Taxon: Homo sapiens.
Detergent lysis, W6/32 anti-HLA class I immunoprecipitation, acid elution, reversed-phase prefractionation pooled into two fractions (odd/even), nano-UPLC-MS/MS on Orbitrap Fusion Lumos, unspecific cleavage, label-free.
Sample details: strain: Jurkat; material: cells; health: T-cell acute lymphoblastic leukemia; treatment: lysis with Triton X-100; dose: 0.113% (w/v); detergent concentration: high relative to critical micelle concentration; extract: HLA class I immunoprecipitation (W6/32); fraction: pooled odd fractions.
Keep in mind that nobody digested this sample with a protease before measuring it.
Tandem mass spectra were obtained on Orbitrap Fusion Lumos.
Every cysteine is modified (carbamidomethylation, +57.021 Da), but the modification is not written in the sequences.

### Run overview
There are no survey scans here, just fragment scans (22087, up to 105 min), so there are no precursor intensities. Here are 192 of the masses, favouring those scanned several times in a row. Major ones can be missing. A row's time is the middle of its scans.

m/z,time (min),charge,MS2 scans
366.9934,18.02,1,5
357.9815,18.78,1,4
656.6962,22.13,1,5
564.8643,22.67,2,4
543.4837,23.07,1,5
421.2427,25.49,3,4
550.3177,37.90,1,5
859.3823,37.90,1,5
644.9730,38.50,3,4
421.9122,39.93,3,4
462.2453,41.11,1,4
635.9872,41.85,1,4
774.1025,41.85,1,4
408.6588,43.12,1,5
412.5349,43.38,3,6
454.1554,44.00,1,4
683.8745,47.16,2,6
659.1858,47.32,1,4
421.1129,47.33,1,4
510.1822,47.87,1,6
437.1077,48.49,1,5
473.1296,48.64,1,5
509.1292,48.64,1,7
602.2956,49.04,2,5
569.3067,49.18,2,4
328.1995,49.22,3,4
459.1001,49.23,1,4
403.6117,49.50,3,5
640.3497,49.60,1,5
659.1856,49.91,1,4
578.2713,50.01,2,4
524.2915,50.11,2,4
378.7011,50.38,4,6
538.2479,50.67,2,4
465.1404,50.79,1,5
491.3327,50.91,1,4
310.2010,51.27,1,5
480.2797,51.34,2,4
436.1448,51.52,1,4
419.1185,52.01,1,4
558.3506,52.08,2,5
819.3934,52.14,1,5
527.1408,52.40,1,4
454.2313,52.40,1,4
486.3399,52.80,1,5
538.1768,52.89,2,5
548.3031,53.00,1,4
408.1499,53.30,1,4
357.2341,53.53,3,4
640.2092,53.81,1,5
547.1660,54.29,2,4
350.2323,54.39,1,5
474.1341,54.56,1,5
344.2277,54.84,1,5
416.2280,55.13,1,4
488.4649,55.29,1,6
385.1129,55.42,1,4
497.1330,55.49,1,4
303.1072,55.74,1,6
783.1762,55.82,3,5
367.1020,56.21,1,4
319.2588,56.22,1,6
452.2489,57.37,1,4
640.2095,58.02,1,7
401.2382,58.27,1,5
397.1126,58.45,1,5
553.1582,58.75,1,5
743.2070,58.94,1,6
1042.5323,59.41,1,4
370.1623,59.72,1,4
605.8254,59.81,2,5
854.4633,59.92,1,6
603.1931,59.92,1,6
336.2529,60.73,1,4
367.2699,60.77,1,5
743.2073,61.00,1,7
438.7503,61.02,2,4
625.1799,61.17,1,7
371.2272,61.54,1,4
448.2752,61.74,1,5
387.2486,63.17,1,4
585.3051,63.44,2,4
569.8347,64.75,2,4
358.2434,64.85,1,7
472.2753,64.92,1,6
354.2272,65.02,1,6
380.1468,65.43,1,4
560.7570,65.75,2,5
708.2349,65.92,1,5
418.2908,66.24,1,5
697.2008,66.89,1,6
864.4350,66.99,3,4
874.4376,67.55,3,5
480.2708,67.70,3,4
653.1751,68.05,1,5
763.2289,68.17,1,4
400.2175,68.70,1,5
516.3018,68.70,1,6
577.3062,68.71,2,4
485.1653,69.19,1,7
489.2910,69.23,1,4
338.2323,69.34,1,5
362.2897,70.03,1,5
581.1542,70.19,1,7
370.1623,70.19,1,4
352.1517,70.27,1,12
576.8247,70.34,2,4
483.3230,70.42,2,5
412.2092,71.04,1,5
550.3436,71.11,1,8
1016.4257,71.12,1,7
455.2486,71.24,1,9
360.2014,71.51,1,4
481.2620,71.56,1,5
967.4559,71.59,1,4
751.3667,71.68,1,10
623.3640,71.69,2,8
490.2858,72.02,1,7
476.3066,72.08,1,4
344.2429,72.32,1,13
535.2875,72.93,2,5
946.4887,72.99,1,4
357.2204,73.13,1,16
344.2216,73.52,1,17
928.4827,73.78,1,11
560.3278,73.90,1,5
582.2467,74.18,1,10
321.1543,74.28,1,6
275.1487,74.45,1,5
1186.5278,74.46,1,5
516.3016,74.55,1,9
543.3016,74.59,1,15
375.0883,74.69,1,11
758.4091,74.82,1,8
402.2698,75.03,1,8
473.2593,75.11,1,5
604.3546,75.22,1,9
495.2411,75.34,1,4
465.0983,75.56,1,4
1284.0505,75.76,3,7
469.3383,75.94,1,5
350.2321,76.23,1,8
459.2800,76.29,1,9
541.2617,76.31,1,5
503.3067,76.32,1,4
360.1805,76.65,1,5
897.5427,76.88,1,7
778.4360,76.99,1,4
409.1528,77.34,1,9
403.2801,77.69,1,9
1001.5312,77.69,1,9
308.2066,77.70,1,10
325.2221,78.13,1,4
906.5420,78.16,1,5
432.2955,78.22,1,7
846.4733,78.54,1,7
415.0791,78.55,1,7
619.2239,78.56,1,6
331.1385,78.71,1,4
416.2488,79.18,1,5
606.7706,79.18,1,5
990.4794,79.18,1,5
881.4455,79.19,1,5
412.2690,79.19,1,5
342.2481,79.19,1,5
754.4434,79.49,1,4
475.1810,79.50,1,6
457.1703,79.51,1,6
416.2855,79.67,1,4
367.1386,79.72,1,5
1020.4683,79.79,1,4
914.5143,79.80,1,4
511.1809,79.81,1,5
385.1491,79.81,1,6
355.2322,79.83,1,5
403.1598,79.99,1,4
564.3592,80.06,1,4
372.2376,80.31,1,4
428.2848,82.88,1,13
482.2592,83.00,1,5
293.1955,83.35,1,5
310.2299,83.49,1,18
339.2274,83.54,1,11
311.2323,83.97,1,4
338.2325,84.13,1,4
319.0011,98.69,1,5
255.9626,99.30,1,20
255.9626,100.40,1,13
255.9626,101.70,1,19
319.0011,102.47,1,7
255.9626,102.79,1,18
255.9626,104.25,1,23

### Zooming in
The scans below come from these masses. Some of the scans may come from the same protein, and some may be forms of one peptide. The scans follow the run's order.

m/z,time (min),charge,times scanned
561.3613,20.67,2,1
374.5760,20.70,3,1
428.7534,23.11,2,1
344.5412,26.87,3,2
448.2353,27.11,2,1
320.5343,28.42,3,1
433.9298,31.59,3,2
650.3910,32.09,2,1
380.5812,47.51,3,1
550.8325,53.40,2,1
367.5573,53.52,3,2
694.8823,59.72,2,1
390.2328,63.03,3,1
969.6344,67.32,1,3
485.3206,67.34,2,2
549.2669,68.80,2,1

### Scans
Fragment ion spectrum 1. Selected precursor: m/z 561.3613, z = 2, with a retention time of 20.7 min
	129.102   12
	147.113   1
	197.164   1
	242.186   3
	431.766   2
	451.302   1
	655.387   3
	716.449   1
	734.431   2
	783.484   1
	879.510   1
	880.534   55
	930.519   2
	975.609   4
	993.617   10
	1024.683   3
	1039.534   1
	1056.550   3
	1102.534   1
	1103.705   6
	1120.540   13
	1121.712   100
Fragment annotation:
147.113 y1 +K
655.387 y6
783.484 y7 +K
880.534 y8 +P
993.617 y9 +L
242.186 b2 +KL
975.609 b9
129.102 y1-H2O
431.766 y8-H2O 2+
1121.712 precursor
Proposed sequence: KLPKGKHSVK
Conf.: very strong, 99%
From: Poly [ADP-ribose] polymerase 1 (PARP1, P09874)

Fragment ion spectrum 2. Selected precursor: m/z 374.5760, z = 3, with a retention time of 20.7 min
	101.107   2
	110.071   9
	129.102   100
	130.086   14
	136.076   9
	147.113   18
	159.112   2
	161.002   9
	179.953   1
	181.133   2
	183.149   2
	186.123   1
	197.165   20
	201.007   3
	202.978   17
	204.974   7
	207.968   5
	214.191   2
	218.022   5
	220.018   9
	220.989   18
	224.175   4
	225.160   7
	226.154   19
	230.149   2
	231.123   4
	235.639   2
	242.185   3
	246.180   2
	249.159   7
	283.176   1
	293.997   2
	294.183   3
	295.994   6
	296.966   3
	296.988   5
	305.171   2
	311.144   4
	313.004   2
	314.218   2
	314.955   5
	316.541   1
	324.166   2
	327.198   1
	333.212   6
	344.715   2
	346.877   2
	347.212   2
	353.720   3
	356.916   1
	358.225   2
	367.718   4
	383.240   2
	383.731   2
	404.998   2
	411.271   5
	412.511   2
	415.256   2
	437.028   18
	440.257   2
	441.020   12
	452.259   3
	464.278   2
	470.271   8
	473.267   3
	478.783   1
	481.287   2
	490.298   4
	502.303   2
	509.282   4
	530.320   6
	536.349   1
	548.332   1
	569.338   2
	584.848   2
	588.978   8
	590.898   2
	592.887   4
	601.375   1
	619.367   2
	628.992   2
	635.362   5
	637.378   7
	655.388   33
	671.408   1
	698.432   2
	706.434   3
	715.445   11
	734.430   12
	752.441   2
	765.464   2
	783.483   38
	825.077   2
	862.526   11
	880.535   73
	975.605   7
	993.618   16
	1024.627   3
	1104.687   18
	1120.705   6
Same neutral mass as scan 1, in a different charge state and at about the same time. Shared peaks include scan 1's b2, b9, y1, y6, y7, y8 and y9.
Fragment annotation:
147.113 y1 +K
246.180 y2 +V
333.212 y3 +S
470.271 y4 +H
235.639 y4 2+
655.388 y6 +GK
783.483 y7 +K
880.535 y8 +P
294.183 y8 3+
993.618 y9 +L
242.185 b2 +KL
975.605 b9
129.102 y1-H2O
130.086 y1-NH3
452.259 y4-H2O
637.378 y6-H2O
765.464 y7-H2O
383.240 y7-H2O 2+
383.731 y7-NH3 2+
862.526 y8-H2O
224.175 b2-H2O
225.160 b2-NH3
101.107 a1
214.191 a2
283.176 int(PKG)
314.218 int(KGK)
324.166 int(HSV)
411.271 int(PKGK)
548.332 int(PKGKH)
635.362 int(PKGKHS)
110.071 imm H
Proposed sequence: KLPKGKHSVK
Conf.: very strong, 99%
From: Poly [ADP-ribose] polymerase 1 (PARP1, P09874)

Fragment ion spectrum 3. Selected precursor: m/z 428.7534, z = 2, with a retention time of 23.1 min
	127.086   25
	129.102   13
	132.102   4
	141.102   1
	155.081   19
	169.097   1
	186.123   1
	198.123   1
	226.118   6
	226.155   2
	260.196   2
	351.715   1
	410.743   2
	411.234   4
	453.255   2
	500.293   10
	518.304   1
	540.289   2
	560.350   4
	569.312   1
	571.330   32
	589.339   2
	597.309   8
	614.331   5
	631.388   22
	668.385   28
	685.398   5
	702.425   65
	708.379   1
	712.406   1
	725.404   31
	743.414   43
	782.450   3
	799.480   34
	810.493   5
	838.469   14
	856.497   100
Fragment annotation:
132.102 y1 +L
260.196 y2 +K
560.350 y5 +RSG
631.388 y6 +A
702.425 y7 +A
351.715 y7 2+
799.480 y8 +P
155.081 b2 +GP
226.118 b3 +A
453.255 b5 +AR
540.289 b6 +S
597.309 b7 +G
725.404 b8 +K
685.398 y7-NH3
782.450 y8-NH3
708.379 b8-NH3
127.086 a2
198.123 a3
569.312 a7
856.497 precursor
141.102 int(PA-CO)
169.097 int(PA)
186.123 int(GK)
Proposed sequence: GPAARSGKL
Conf.: very strong, 99%
From: Amyloid-beta A4 precursor protein-binding family A member 2 (APBA2, Q99767)

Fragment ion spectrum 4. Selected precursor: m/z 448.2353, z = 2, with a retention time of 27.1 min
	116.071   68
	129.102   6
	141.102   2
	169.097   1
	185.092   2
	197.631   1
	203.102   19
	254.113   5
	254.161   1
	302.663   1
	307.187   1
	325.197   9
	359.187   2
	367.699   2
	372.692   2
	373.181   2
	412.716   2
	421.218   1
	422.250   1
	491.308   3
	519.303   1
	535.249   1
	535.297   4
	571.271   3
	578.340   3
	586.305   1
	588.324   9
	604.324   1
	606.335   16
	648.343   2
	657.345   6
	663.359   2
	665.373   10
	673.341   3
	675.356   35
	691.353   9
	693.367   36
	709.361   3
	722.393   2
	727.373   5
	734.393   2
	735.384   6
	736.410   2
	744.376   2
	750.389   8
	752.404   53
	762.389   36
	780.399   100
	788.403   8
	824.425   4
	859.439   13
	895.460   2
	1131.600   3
Fragment annotation:
116.071 y1 +P
203.102 y2 +S
571.271 y6
727.373 y7 +R
824.425 y8 +P
412.716 y8 2+
169.097 b2 +AP
325.197 b3 +R
422.250 b4 +P
519.303 b5 +P
606.335 b6 +S
693.367 b7 +S
780.399 b8 +S
185.092 y2-H2O
709.361 y7-H2O
307.187 b3-H2O
588.324 b6-H2O
675.356 b7-H2O
762.389 b8-H2O
141.102 a2
491.308 a5
578.340 a6
665.373 a7
752.404 a8
895.460 precursor
254.161 int(PR)
535.297 int(PRPPS)
Proposed sequence: APRPPSSSP
Conf.: very strong, 99%
From: Serine/threonine-protein phosphatase 6 regulatory subunit 3 (PPP6R3, Q5H9R7)

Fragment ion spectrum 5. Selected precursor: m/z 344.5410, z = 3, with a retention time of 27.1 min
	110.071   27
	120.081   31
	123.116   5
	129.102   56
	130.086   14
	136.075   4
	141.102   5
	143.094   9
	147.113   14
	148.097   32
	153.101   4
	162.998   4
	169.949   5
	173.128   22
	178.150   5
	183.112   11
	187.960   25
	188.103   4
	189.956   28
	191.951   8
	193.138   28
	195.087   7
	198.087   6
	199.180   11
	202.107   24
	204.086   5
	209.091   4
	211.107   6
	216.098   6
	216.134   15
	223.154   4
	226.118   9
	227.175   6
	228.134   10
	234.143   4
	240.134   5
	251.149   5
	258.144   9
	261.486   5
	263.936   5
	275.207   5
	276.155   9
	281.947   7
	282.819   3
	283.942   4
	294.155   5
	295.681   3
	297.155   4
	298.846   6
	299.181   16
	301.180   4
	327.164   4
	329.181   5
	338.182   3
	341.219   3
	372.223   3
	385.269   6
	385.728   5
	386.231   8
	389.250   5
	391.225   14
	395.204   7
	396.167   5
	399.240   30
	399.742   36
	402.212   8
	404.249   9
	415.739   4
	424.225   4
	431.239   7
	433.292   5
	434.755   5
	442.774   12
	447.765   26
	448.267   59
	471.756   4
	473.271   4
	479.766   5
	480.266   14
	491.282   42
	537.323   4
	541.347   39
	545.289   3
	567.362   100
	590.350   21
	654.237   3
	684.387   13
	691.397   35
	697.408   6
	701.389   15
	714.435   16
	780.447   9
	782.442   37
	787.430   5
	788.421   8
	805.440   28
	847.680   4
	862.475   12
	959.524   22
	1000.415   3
Fragment annotation:
147.113 y1 +K
276.155 y2 +E
404.249 y3 +K
491.282 y4 +S
590.350 y5 +V
295.681 y5 2+
691.397 y6 +T
805.440 y7 +N
227.175 b2 +IL
341.219 b3 +N
129.102 y1-H2O
130.086 y1-NH3
258.144 y2-H2O
473.271 y4-H2O
787.430 y7-H2O
788.421 y7-NH3
199.180 a2
Proposed sequence: ILNTVSKEK
Conf.: very strong, 99%
From: Beta/gamma crystallin domain-containing protein 1 (CRYBG1, Q9Y4K1)

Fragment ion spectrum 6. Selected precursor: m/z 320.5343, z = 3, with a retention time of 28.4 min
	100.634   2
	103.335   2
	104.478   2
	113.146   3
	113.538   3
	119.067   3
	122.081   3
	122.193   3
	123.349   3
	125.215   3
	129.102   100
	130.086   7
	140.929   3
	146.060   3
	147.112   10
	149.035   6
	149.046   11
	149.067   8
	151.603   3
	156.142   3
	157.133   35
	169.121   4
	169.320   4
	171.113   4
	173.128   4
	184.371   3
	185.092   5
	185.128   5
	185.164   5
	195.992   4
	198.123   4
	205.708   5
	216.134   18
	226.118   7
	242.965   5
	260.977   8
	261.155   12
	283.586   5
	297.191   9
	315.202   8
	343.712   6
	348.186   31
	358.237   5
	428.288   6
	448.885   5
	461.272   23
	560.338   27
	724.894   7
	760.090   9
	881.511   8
Fragment annotation:
147.112 y1 +K
261.155 y2 +N
348.186 y3 +S
461.272 y4 +I
560.338 y5 +V
185.128 b2 +AL
129.102 y1-H2O
130.086 y1-NH3
157.133 a2
297.191 int(SKV-H2O)
315.202 int(SKV)
428.288 int(LSKV)
Proposed sequence: ALSKVISNK
Conf.: very strong, 99%
From: Phosphatidylinositol-3,5-bisphosphate 3-phosphatase MTMR4 (MTMR4, Q9NYA4)

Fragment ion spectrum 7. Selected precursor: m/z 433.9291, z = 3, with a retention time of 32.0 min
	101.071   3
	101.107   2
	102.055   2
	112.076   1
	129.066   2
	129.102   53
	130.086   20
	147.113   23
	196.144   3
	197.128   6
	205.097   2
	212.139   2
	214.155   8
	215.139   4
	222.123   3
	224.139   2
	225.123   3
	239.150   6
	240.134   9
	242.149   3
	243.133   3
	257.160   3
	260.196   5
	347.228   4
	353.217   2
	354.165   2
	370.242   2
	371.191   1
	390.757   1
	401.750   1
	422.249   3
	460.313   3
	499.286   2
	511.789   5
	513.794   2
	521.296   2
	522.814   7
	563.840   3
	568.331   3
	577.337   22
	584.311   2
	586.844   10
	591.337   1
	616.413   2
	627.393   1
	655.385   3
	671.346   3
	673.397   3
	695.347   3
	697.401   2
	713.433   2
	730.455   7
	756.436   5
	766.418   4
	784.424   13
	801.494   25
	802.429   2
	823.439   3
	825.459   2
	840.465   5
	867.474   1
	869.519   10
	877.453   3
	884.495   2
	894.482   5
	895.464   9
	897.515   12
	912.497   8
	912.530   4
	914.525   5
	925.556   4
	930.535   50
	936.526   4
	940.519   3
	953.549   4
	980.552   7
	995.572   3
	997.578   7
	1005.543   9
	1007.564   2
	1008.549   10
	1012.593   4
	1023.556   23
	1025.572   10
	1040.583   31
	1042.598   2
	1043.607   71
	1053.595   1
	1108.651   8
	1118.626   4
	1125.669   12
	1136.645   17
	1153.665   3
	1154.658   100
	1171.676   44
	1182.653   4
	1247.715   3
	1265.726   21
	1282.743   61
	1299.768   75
Fragment annotation:
147.113 y1 +K
260.196 y2 +L
347.228 y3 +S
460.313 y4 +L
616.413 y5 +R
730.455 y6 +N
801.494 y7 +A
930.535 y8 +E
1171.676 y10 +QL
257.160 b2 +KQ
370.242 b3 +L
499.286 b4 +E
840.465 b7 +ANR
953.549 b8 +L
1040.583 b9 +S
1153.665 b10 +L
577.337 b10 2+
129.102 y1-H2O
130.086 y1-NH3
713.433 y6-NH3
912.530 y8-H2O
1154.658 y10-NH3
239.150 b2-H2O
240.134 b2-NH3
353.217 b3-NH3
823.439 b7-NH3
936.526 b8-NH3
1023.556 b9-NH3
511.789 b9-H2O 2+
1136.645 b10-NH3
568.331 b10-H2O 2+
101.107 a1
925.556 a8
1012.593 a9
1125.669 a10
1299.768 precursor
214.155 int(QL-CO)
215.139 int(LE-CO)
225.123 int(LE-H2O)
242.149 int(QL)
243.133 int(LE)
371.191 int(QLE)
101.071 imm Q
102.055 imm E
Proposed sequence: KQLEANRLSLK
Conf.: very strong, 99%
From: Zinc finger CCHC domain-containing protein 9 (ZCCHC9, Q8N567)

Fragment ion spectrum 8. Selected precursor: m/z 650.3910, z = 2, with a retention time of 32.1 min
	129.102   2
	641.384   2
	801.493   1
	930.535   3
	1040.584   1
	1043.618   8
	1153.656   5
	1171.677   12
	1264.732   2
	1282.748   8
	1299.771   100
The same neutral mass as scan 7, at another charge and at about the same time. The peaks in common include that scan's b9, b10, y7, y8 and y10.
Fragment annotation:
801.493 y7
930.535 y8 +E
1043.618 y9 +L
1171.677 y10 +Q
1040.584 b9
1153.656 b10 +L
129.102 y1-H2O
641.384 precursor-H2O 2+
1299.771 precursor
Proposed sequence: KQLEANRLSLK
Conf.: very strong, 99%
From: Zinc finger CCHC domain-containing protein 9 (ZCCHC9, Q8N567)

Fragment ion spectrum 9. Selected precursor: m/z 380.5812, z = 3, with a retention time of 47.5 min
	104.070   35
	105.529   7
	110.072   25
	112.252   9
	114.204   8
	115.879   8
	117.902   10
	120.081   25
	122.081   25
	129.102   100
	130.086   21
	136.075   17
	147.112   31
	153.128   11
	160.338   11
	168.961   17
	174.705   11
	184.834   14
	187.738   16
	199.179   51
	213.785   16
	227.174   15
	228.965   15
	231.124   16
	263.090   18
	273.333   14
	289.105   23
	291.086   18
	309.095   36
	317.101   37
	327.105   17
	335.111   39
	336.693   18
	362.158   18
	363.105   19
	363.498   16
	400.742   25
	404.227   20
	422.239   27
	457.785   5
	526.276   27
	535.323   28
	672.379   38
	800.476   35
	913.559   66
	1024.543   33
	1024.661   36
Fragment annotation:
147.112 y1 +K
422.239 y3 +FQ
535.323 y4 +L
672.379 y5 +H
336.693 y5 2+
800.476 y6 +K
400.742 y6 2+
913.559 y7 +L
227.174 b2 +LL
129.102 y1-H2O
130.086 y1-NH3
404.227 y3-H2O
199.179 a2
526.276 int(HLFQ)
110.072 imm H
120.081 imm F
Proposed sequence: LLLKHLFQK
Conf.: very strong, 99%
From: Serine/threonine-protein phosphatase 6 regulatory subunit 3 (PPP6R3, Q5H9R7)

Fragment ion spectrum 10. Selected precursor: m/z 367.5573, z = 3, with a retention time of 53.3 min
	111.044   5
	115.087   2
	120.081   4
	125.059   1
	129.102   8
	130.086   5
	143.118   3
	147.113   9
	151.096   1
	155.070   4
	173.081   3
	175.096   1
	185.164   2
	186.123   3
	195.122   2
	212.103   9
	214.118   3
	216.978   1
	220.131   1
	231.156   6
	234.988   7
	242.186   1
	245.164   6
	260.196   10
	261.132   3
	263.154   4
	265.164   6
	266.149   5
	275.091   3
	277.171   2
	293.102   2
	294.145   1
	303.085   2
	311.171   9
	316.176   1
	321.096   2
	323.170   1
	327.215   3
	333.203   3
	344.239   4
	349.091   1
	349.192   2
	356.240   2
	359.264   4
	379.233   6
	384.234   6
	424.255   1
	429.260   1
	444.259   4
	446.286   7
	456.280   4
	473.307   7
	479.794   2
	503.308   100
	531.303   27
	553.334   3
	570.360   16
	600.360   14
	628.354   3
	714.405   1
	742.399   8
Fragment annotation:
147.113 y1 +K
260.196 y2 +L
359.264 y3 +V
473.307 y4 +N
570.360 y5 +P
327.215 b3 +GLR
384.234 b4 +G
531.303 b5 +F
628.354 b6 +P
742.399 b7 +N
129.102 y1-H2O
130.086 y1-NH3
242.186 y2-H2O
456.280 y4-NH3
553.334 y5-NH3
277.171 y5-NH3 2+
143.118 a2
356.240 a4
503.308 a5
600.360 a6
714.405 a7
311.171 int(PNV)
424.255 int(PNVL)
120.081 imm F
Proposed sequence: GLRGFPNVLK
Conf.: very strong, 99%
From: Mpv17-like protein 2 (MPV17L2, Q567V2)

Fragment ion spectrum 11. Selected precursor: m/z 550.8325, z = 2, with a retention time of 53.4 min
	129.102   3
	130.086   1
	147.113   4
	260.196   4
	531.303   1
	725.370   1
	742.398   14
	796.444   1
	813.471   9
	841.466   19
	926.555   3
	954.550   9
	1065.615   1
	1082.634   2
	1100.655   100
Same neutral mass as scan 10, at another charge and at about the same time. Shared peaks include scan 10's b5, b7, y1 and y2.
Fragment annotation:
147.113 y1 +K
260.196 y2 +L
531.303 b5
742.398 b7 +PN
841.466 b8 +V
954.550 b9 +L
129.102 y1-H2O
130.086 y1-NH3
725.370 b7-NH3
813.471 a8
926.555 a9
1100.655 precursor
Proposed sequence: GLRGFPNVLK
Conf.: strong, 90%
From: Mpv17-like protein 2 (MPV17L2, Q567V2)

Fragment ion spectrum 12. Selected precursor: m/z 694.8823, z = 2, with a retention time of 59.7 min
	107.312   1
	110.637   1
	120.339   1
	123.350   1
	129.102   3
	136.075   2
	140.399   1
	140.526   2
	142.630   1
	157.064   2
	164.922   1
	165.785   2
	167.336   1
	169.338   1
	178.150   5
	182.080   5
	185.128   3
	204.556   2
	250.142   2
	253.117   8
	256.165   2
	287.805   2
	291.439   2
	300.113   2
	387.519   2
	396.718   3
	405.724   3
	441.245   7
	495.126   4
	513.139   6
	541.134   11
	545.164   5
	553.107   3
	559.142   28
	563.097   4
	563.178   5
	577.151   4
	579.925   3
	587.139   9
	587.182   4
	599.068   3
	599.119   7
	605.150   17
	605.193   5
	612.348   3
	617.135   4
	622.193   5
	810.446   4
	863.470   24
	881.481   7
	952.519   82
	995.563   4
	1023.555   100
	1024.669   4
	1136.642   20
Fragment annotation:
182.080 y1 +Y
253.117 y2 +A
612.348 b5
810.446 b7 +PT
405.724 b7 2+
881.481 b8 +A
441.245 b8 2+
952.519 b9 +A
1023.555 b10 +A
1136.642 b11 +L
396.718 b7-H2O 2+
863.470 b8-H2O
995.563 a10
185.128 int(AL)
256.165 int(AAL)
136.075 imm Y
Proposed sequence: RVINEPTAAALAY
Conf.: strong, 95%
From: Stress-70 protein, mitochondrial (HSPA9, P38646)

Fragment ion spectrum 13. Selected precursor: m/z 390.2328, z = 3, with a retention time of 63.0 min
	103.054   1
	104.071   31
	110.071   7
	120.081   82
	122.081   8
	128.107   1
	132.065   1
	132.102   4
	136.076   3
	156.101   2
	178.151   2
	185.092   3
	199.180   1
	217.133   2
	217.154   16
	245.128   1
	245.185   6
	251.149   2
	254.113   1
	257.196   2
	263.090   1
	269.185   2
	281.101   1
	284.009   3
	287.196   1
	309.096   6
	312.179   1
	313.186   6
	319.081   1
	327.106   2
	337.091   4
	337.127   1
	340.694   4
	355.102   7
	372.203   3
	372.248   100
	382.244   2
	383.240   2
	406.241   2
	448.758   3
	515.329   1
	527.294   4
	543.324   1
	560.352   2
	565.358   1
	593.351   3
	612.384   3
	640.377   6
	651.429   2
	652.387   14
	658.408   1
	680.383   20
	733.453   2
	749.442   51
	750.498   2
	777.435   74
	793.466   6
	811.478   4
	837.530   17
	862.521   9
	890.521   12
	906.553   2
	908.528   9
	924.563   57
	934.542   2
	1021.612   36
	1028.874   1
Fragment annotation:
132.102 y1 +L
245.185 y2 +L
382.244 y3 +H
651.429 y5 +RI
750.498 y6 +V
837.530 y7 +S
924.563 y8 +S
1021.612 y9 +P
245.128 b2 +FP
906.553 y8-H2O
217.133 a2
527.294 int(PSSVR)
640.377 int(PSSVRI)
110.071 imm H
120.081 imm F
Proposed sequence: FPSSVRIHLL
Conf.: very strong, 99%
From: Replication factor C subunit 5 (RFC5, P40937)

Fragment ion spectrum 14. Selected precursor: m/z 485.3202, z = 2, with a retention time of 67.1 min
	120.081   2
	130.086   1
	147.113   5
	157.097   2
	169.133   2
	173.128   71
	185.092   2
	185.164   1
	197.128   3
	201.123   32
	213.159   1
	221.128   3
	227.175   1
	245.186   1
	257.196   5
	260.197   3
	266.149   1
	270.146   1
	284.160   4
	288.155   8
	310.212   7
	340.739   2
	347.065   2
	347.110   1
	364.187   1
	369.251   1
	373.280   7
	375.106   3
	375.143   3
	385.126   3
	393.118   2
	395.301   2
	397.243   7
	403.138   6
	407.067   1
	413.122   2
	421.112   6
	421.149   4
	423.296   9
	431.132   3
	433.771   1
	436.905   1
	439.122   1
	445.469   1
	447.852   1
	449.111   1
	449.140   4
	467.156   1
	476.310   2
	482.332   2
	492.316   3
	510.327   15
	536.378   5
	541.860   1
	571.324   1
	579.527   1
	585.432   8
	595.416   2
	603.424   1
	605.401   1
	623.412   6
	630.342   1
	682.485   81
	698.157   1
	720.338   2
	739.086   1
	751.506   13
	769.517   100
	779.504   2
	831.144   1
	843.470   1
Fragment annotation:
147.113 y1 +K
260.197 y2 +I
373.280 y3 +L
585.432 y5 +VI
682.485 y6 +P
769.517 y7 +S
201.123 b2 +SL
288.155 b3 +S
130.086 y1-NH3
751.506 y7-H2O
270.146 b3-H2O
173.128 a2
476.310 precursor-H2O 2+
157.097 int(SP-CO)
169.133 int(PV-CO)
185.092 int(SP)
185.164 int(VI-CO)
197.128 int(PV)
213.159 int(VI)
227.175 int(IL)
266.149 int(SPV-H2O)
284.160 int(SPV)
310.212 int(PVI)
397.243 int(LSPV)
423.296 int(PVIL)
536.378 int(PVILI)
Proposed sequence: SLSPVILIK
Conf.: very strong, 99%
From: Beta/gamma crystallin domain-containing protein 1 (CRYBG1, Q9Y4K1)

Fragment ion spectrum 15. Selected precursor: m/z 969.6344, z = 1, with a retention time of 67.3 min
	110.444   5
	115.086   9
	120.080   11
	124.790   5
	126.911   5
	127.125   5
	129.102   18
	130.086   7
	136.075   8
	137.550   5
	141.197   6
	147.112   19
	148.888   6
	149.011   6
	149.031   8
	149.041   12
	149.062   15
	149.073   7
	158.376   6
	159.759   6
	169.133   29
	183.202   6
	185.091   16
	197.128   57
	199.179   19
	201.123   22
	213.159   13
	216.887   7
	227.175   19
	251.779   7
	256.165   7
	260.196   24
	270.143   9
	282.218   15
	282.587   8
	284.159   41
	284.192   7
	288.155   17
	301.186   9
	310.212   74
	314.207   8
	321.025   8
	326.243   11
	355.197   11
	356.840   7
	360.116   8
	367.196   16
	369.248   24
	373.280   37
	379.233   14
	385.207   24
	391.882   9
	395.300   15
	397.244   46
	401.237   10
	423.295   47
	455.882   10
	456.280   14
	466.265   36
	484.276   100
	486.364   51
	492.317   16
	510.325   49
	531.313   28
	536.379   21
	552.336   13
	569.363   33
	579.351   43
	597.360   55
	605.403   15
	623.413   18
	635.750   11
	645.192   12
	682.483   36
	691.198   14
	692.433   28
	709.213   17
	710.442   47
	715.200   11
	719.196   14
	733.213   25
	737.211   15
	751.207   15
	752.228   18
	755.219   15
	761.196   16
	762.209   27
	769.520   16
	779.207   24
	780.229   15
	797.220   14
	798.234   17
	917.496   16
The same neutral mass as scan 14, in a different charge state and at about the same time. Recurring here: scan 14's b2, b3, y1, y2, y3, y6 and y7.
Fragment annotation:
147.112 y1 +K
260.196 y2 +I
373.280 y3 +L
486.364 y4 +I
682.483 y6 +PV
769.520 y7 +S
201.123 b2 +SL
288.155 b3 +S
385.207 b4 +P
484.276 b5 +V
597.360 b6 +I
710.442 b7 +L
129.102 y1-H2O
367.196 b4-H2O
466.265 b5-H2O
579.351 b6-H2O
692.433 b7-H2O
456.280 a5
569.363 a6
284.159 int(SPV)
310.212 int(PVI)
326.243 int(VIL)
397.244 int(LSPV)
423.295 int(PVIL)
536.379 int(PVILI)
Proposed sequence: SLSPVILIK
Conf.: very strong, 99%
From: Beta/gamma crystallin domain-containing protein 1 (CRYBG1, Q9Y4K1)

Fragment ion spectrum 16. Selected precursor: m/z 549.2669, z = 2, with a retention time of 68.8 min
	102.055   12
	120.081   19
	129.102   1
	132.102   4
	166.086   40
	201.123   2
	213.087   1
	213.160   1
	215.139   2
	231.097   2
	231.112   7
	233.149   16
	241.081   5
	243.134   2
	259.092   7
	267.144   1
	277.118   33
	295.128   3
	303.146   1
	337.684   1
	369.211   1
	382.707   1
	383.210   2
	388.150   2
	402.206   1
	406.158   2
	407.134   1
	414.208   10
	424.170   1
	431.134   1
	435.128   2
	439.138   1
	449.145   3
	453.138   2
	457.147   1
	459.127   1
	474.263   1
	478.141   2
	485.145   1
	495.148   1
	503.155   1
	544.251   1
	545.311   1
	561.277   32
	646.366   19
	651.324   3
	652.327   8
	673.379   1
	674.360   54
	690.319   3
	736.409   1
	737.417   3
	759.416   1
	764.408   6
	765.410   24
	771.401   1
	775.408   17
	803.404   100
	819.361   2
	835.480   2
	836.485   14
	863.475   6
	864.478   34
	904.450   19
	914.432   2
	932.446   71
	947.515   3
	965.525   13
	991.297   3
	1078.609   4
Fragment annotation:
166.086 y1 +F
295.128 y2 +E
424.170 y3 +E
414.208 b4
561.277 b5 +F
674.360 b6 +I
337.684 b6 2+
803.404 b7 +E
402.206 b7 2+
932.446 b8 +E
277.118 y2-H2O
406.158 y3-H2O
544.251 b5-NH3
914.432 b8-H2O
646.366 a6
775.408 a7
904.450 a8
215.139 int(IE-CO)
231.097 int(EE-CO)
241.081 int(EE-H2O)
243.134 int(IE)
259.092 int(EE)
102.055 imm E
120.081 imm F
Proposed sequence: ARADFIEEF
Conf.: very strong, 98%
From: Transcriptional adapter 2-alpha (TADA2A, O75478)

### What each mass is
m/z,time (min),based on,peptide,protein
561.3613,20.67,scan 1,KLPKGKHSVK,PARP1
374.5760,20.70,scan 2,KLPKGKHSVK,PARP1
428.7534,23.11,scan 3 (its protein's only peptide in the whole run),GPAARSGKL,APBA2 (rests on one peptide)
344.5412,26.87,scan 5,ILNTVSKEK,CRYBG1
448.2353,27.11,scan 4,APRPPSSSP,PPP6R3
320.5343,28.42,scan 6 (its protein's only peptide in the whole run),ALSKVISNK,MTMR4 (rests on one peptide)
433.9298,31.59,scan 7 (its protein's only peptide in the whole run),KQLEANRLSLK,ZCCHC9 (rests on one peptide)
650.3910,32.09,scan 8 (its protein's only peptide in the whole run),KQLEANRLSLK,ZCCHC9 (rests on one peptide)
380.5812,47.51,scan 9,LLLKHLFQK,PPP6R3
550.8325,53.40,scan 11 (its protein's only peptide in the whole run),GLRGFPNVLK,MPV17L2 (rests on one peptide)
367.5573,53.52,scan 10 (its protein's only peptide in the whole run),GLRGFPNVLK,MPV17L2 (rests on one peptide)
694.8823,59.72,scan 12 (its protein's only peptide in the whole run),RVINEPTAAALAY,HSPA9 (rests on one peptide)
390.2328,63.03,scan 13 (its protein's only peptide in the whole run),FPSSVRIHLL,RFC5 (rests on one peptide)
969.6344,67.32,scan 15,SLSPVILIK,CRYBG1
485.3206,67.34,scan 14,SLSPVILIK,CRYBG1
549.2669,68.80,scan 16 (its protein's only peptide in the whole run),ARADFIEEF,TADA2A (rests on one peptide)

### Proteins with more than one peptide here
- Scans 4 and 9: 2 peptides of Serine/threonine-protein phosphatase 6 regulatory subunit 3 (PPP6R3, Q5H9R7). These scans cover residues 422-430 and 846-854 of its 873 residues.
- Scans 5, 14 and 15: 2 peptides of Beta/gamma crystallin domain-containing protein 1 (CRYBG1, Q9Y4K1). These scans cover residues 1458-1466 and 2111-2119 of its 2131 residues.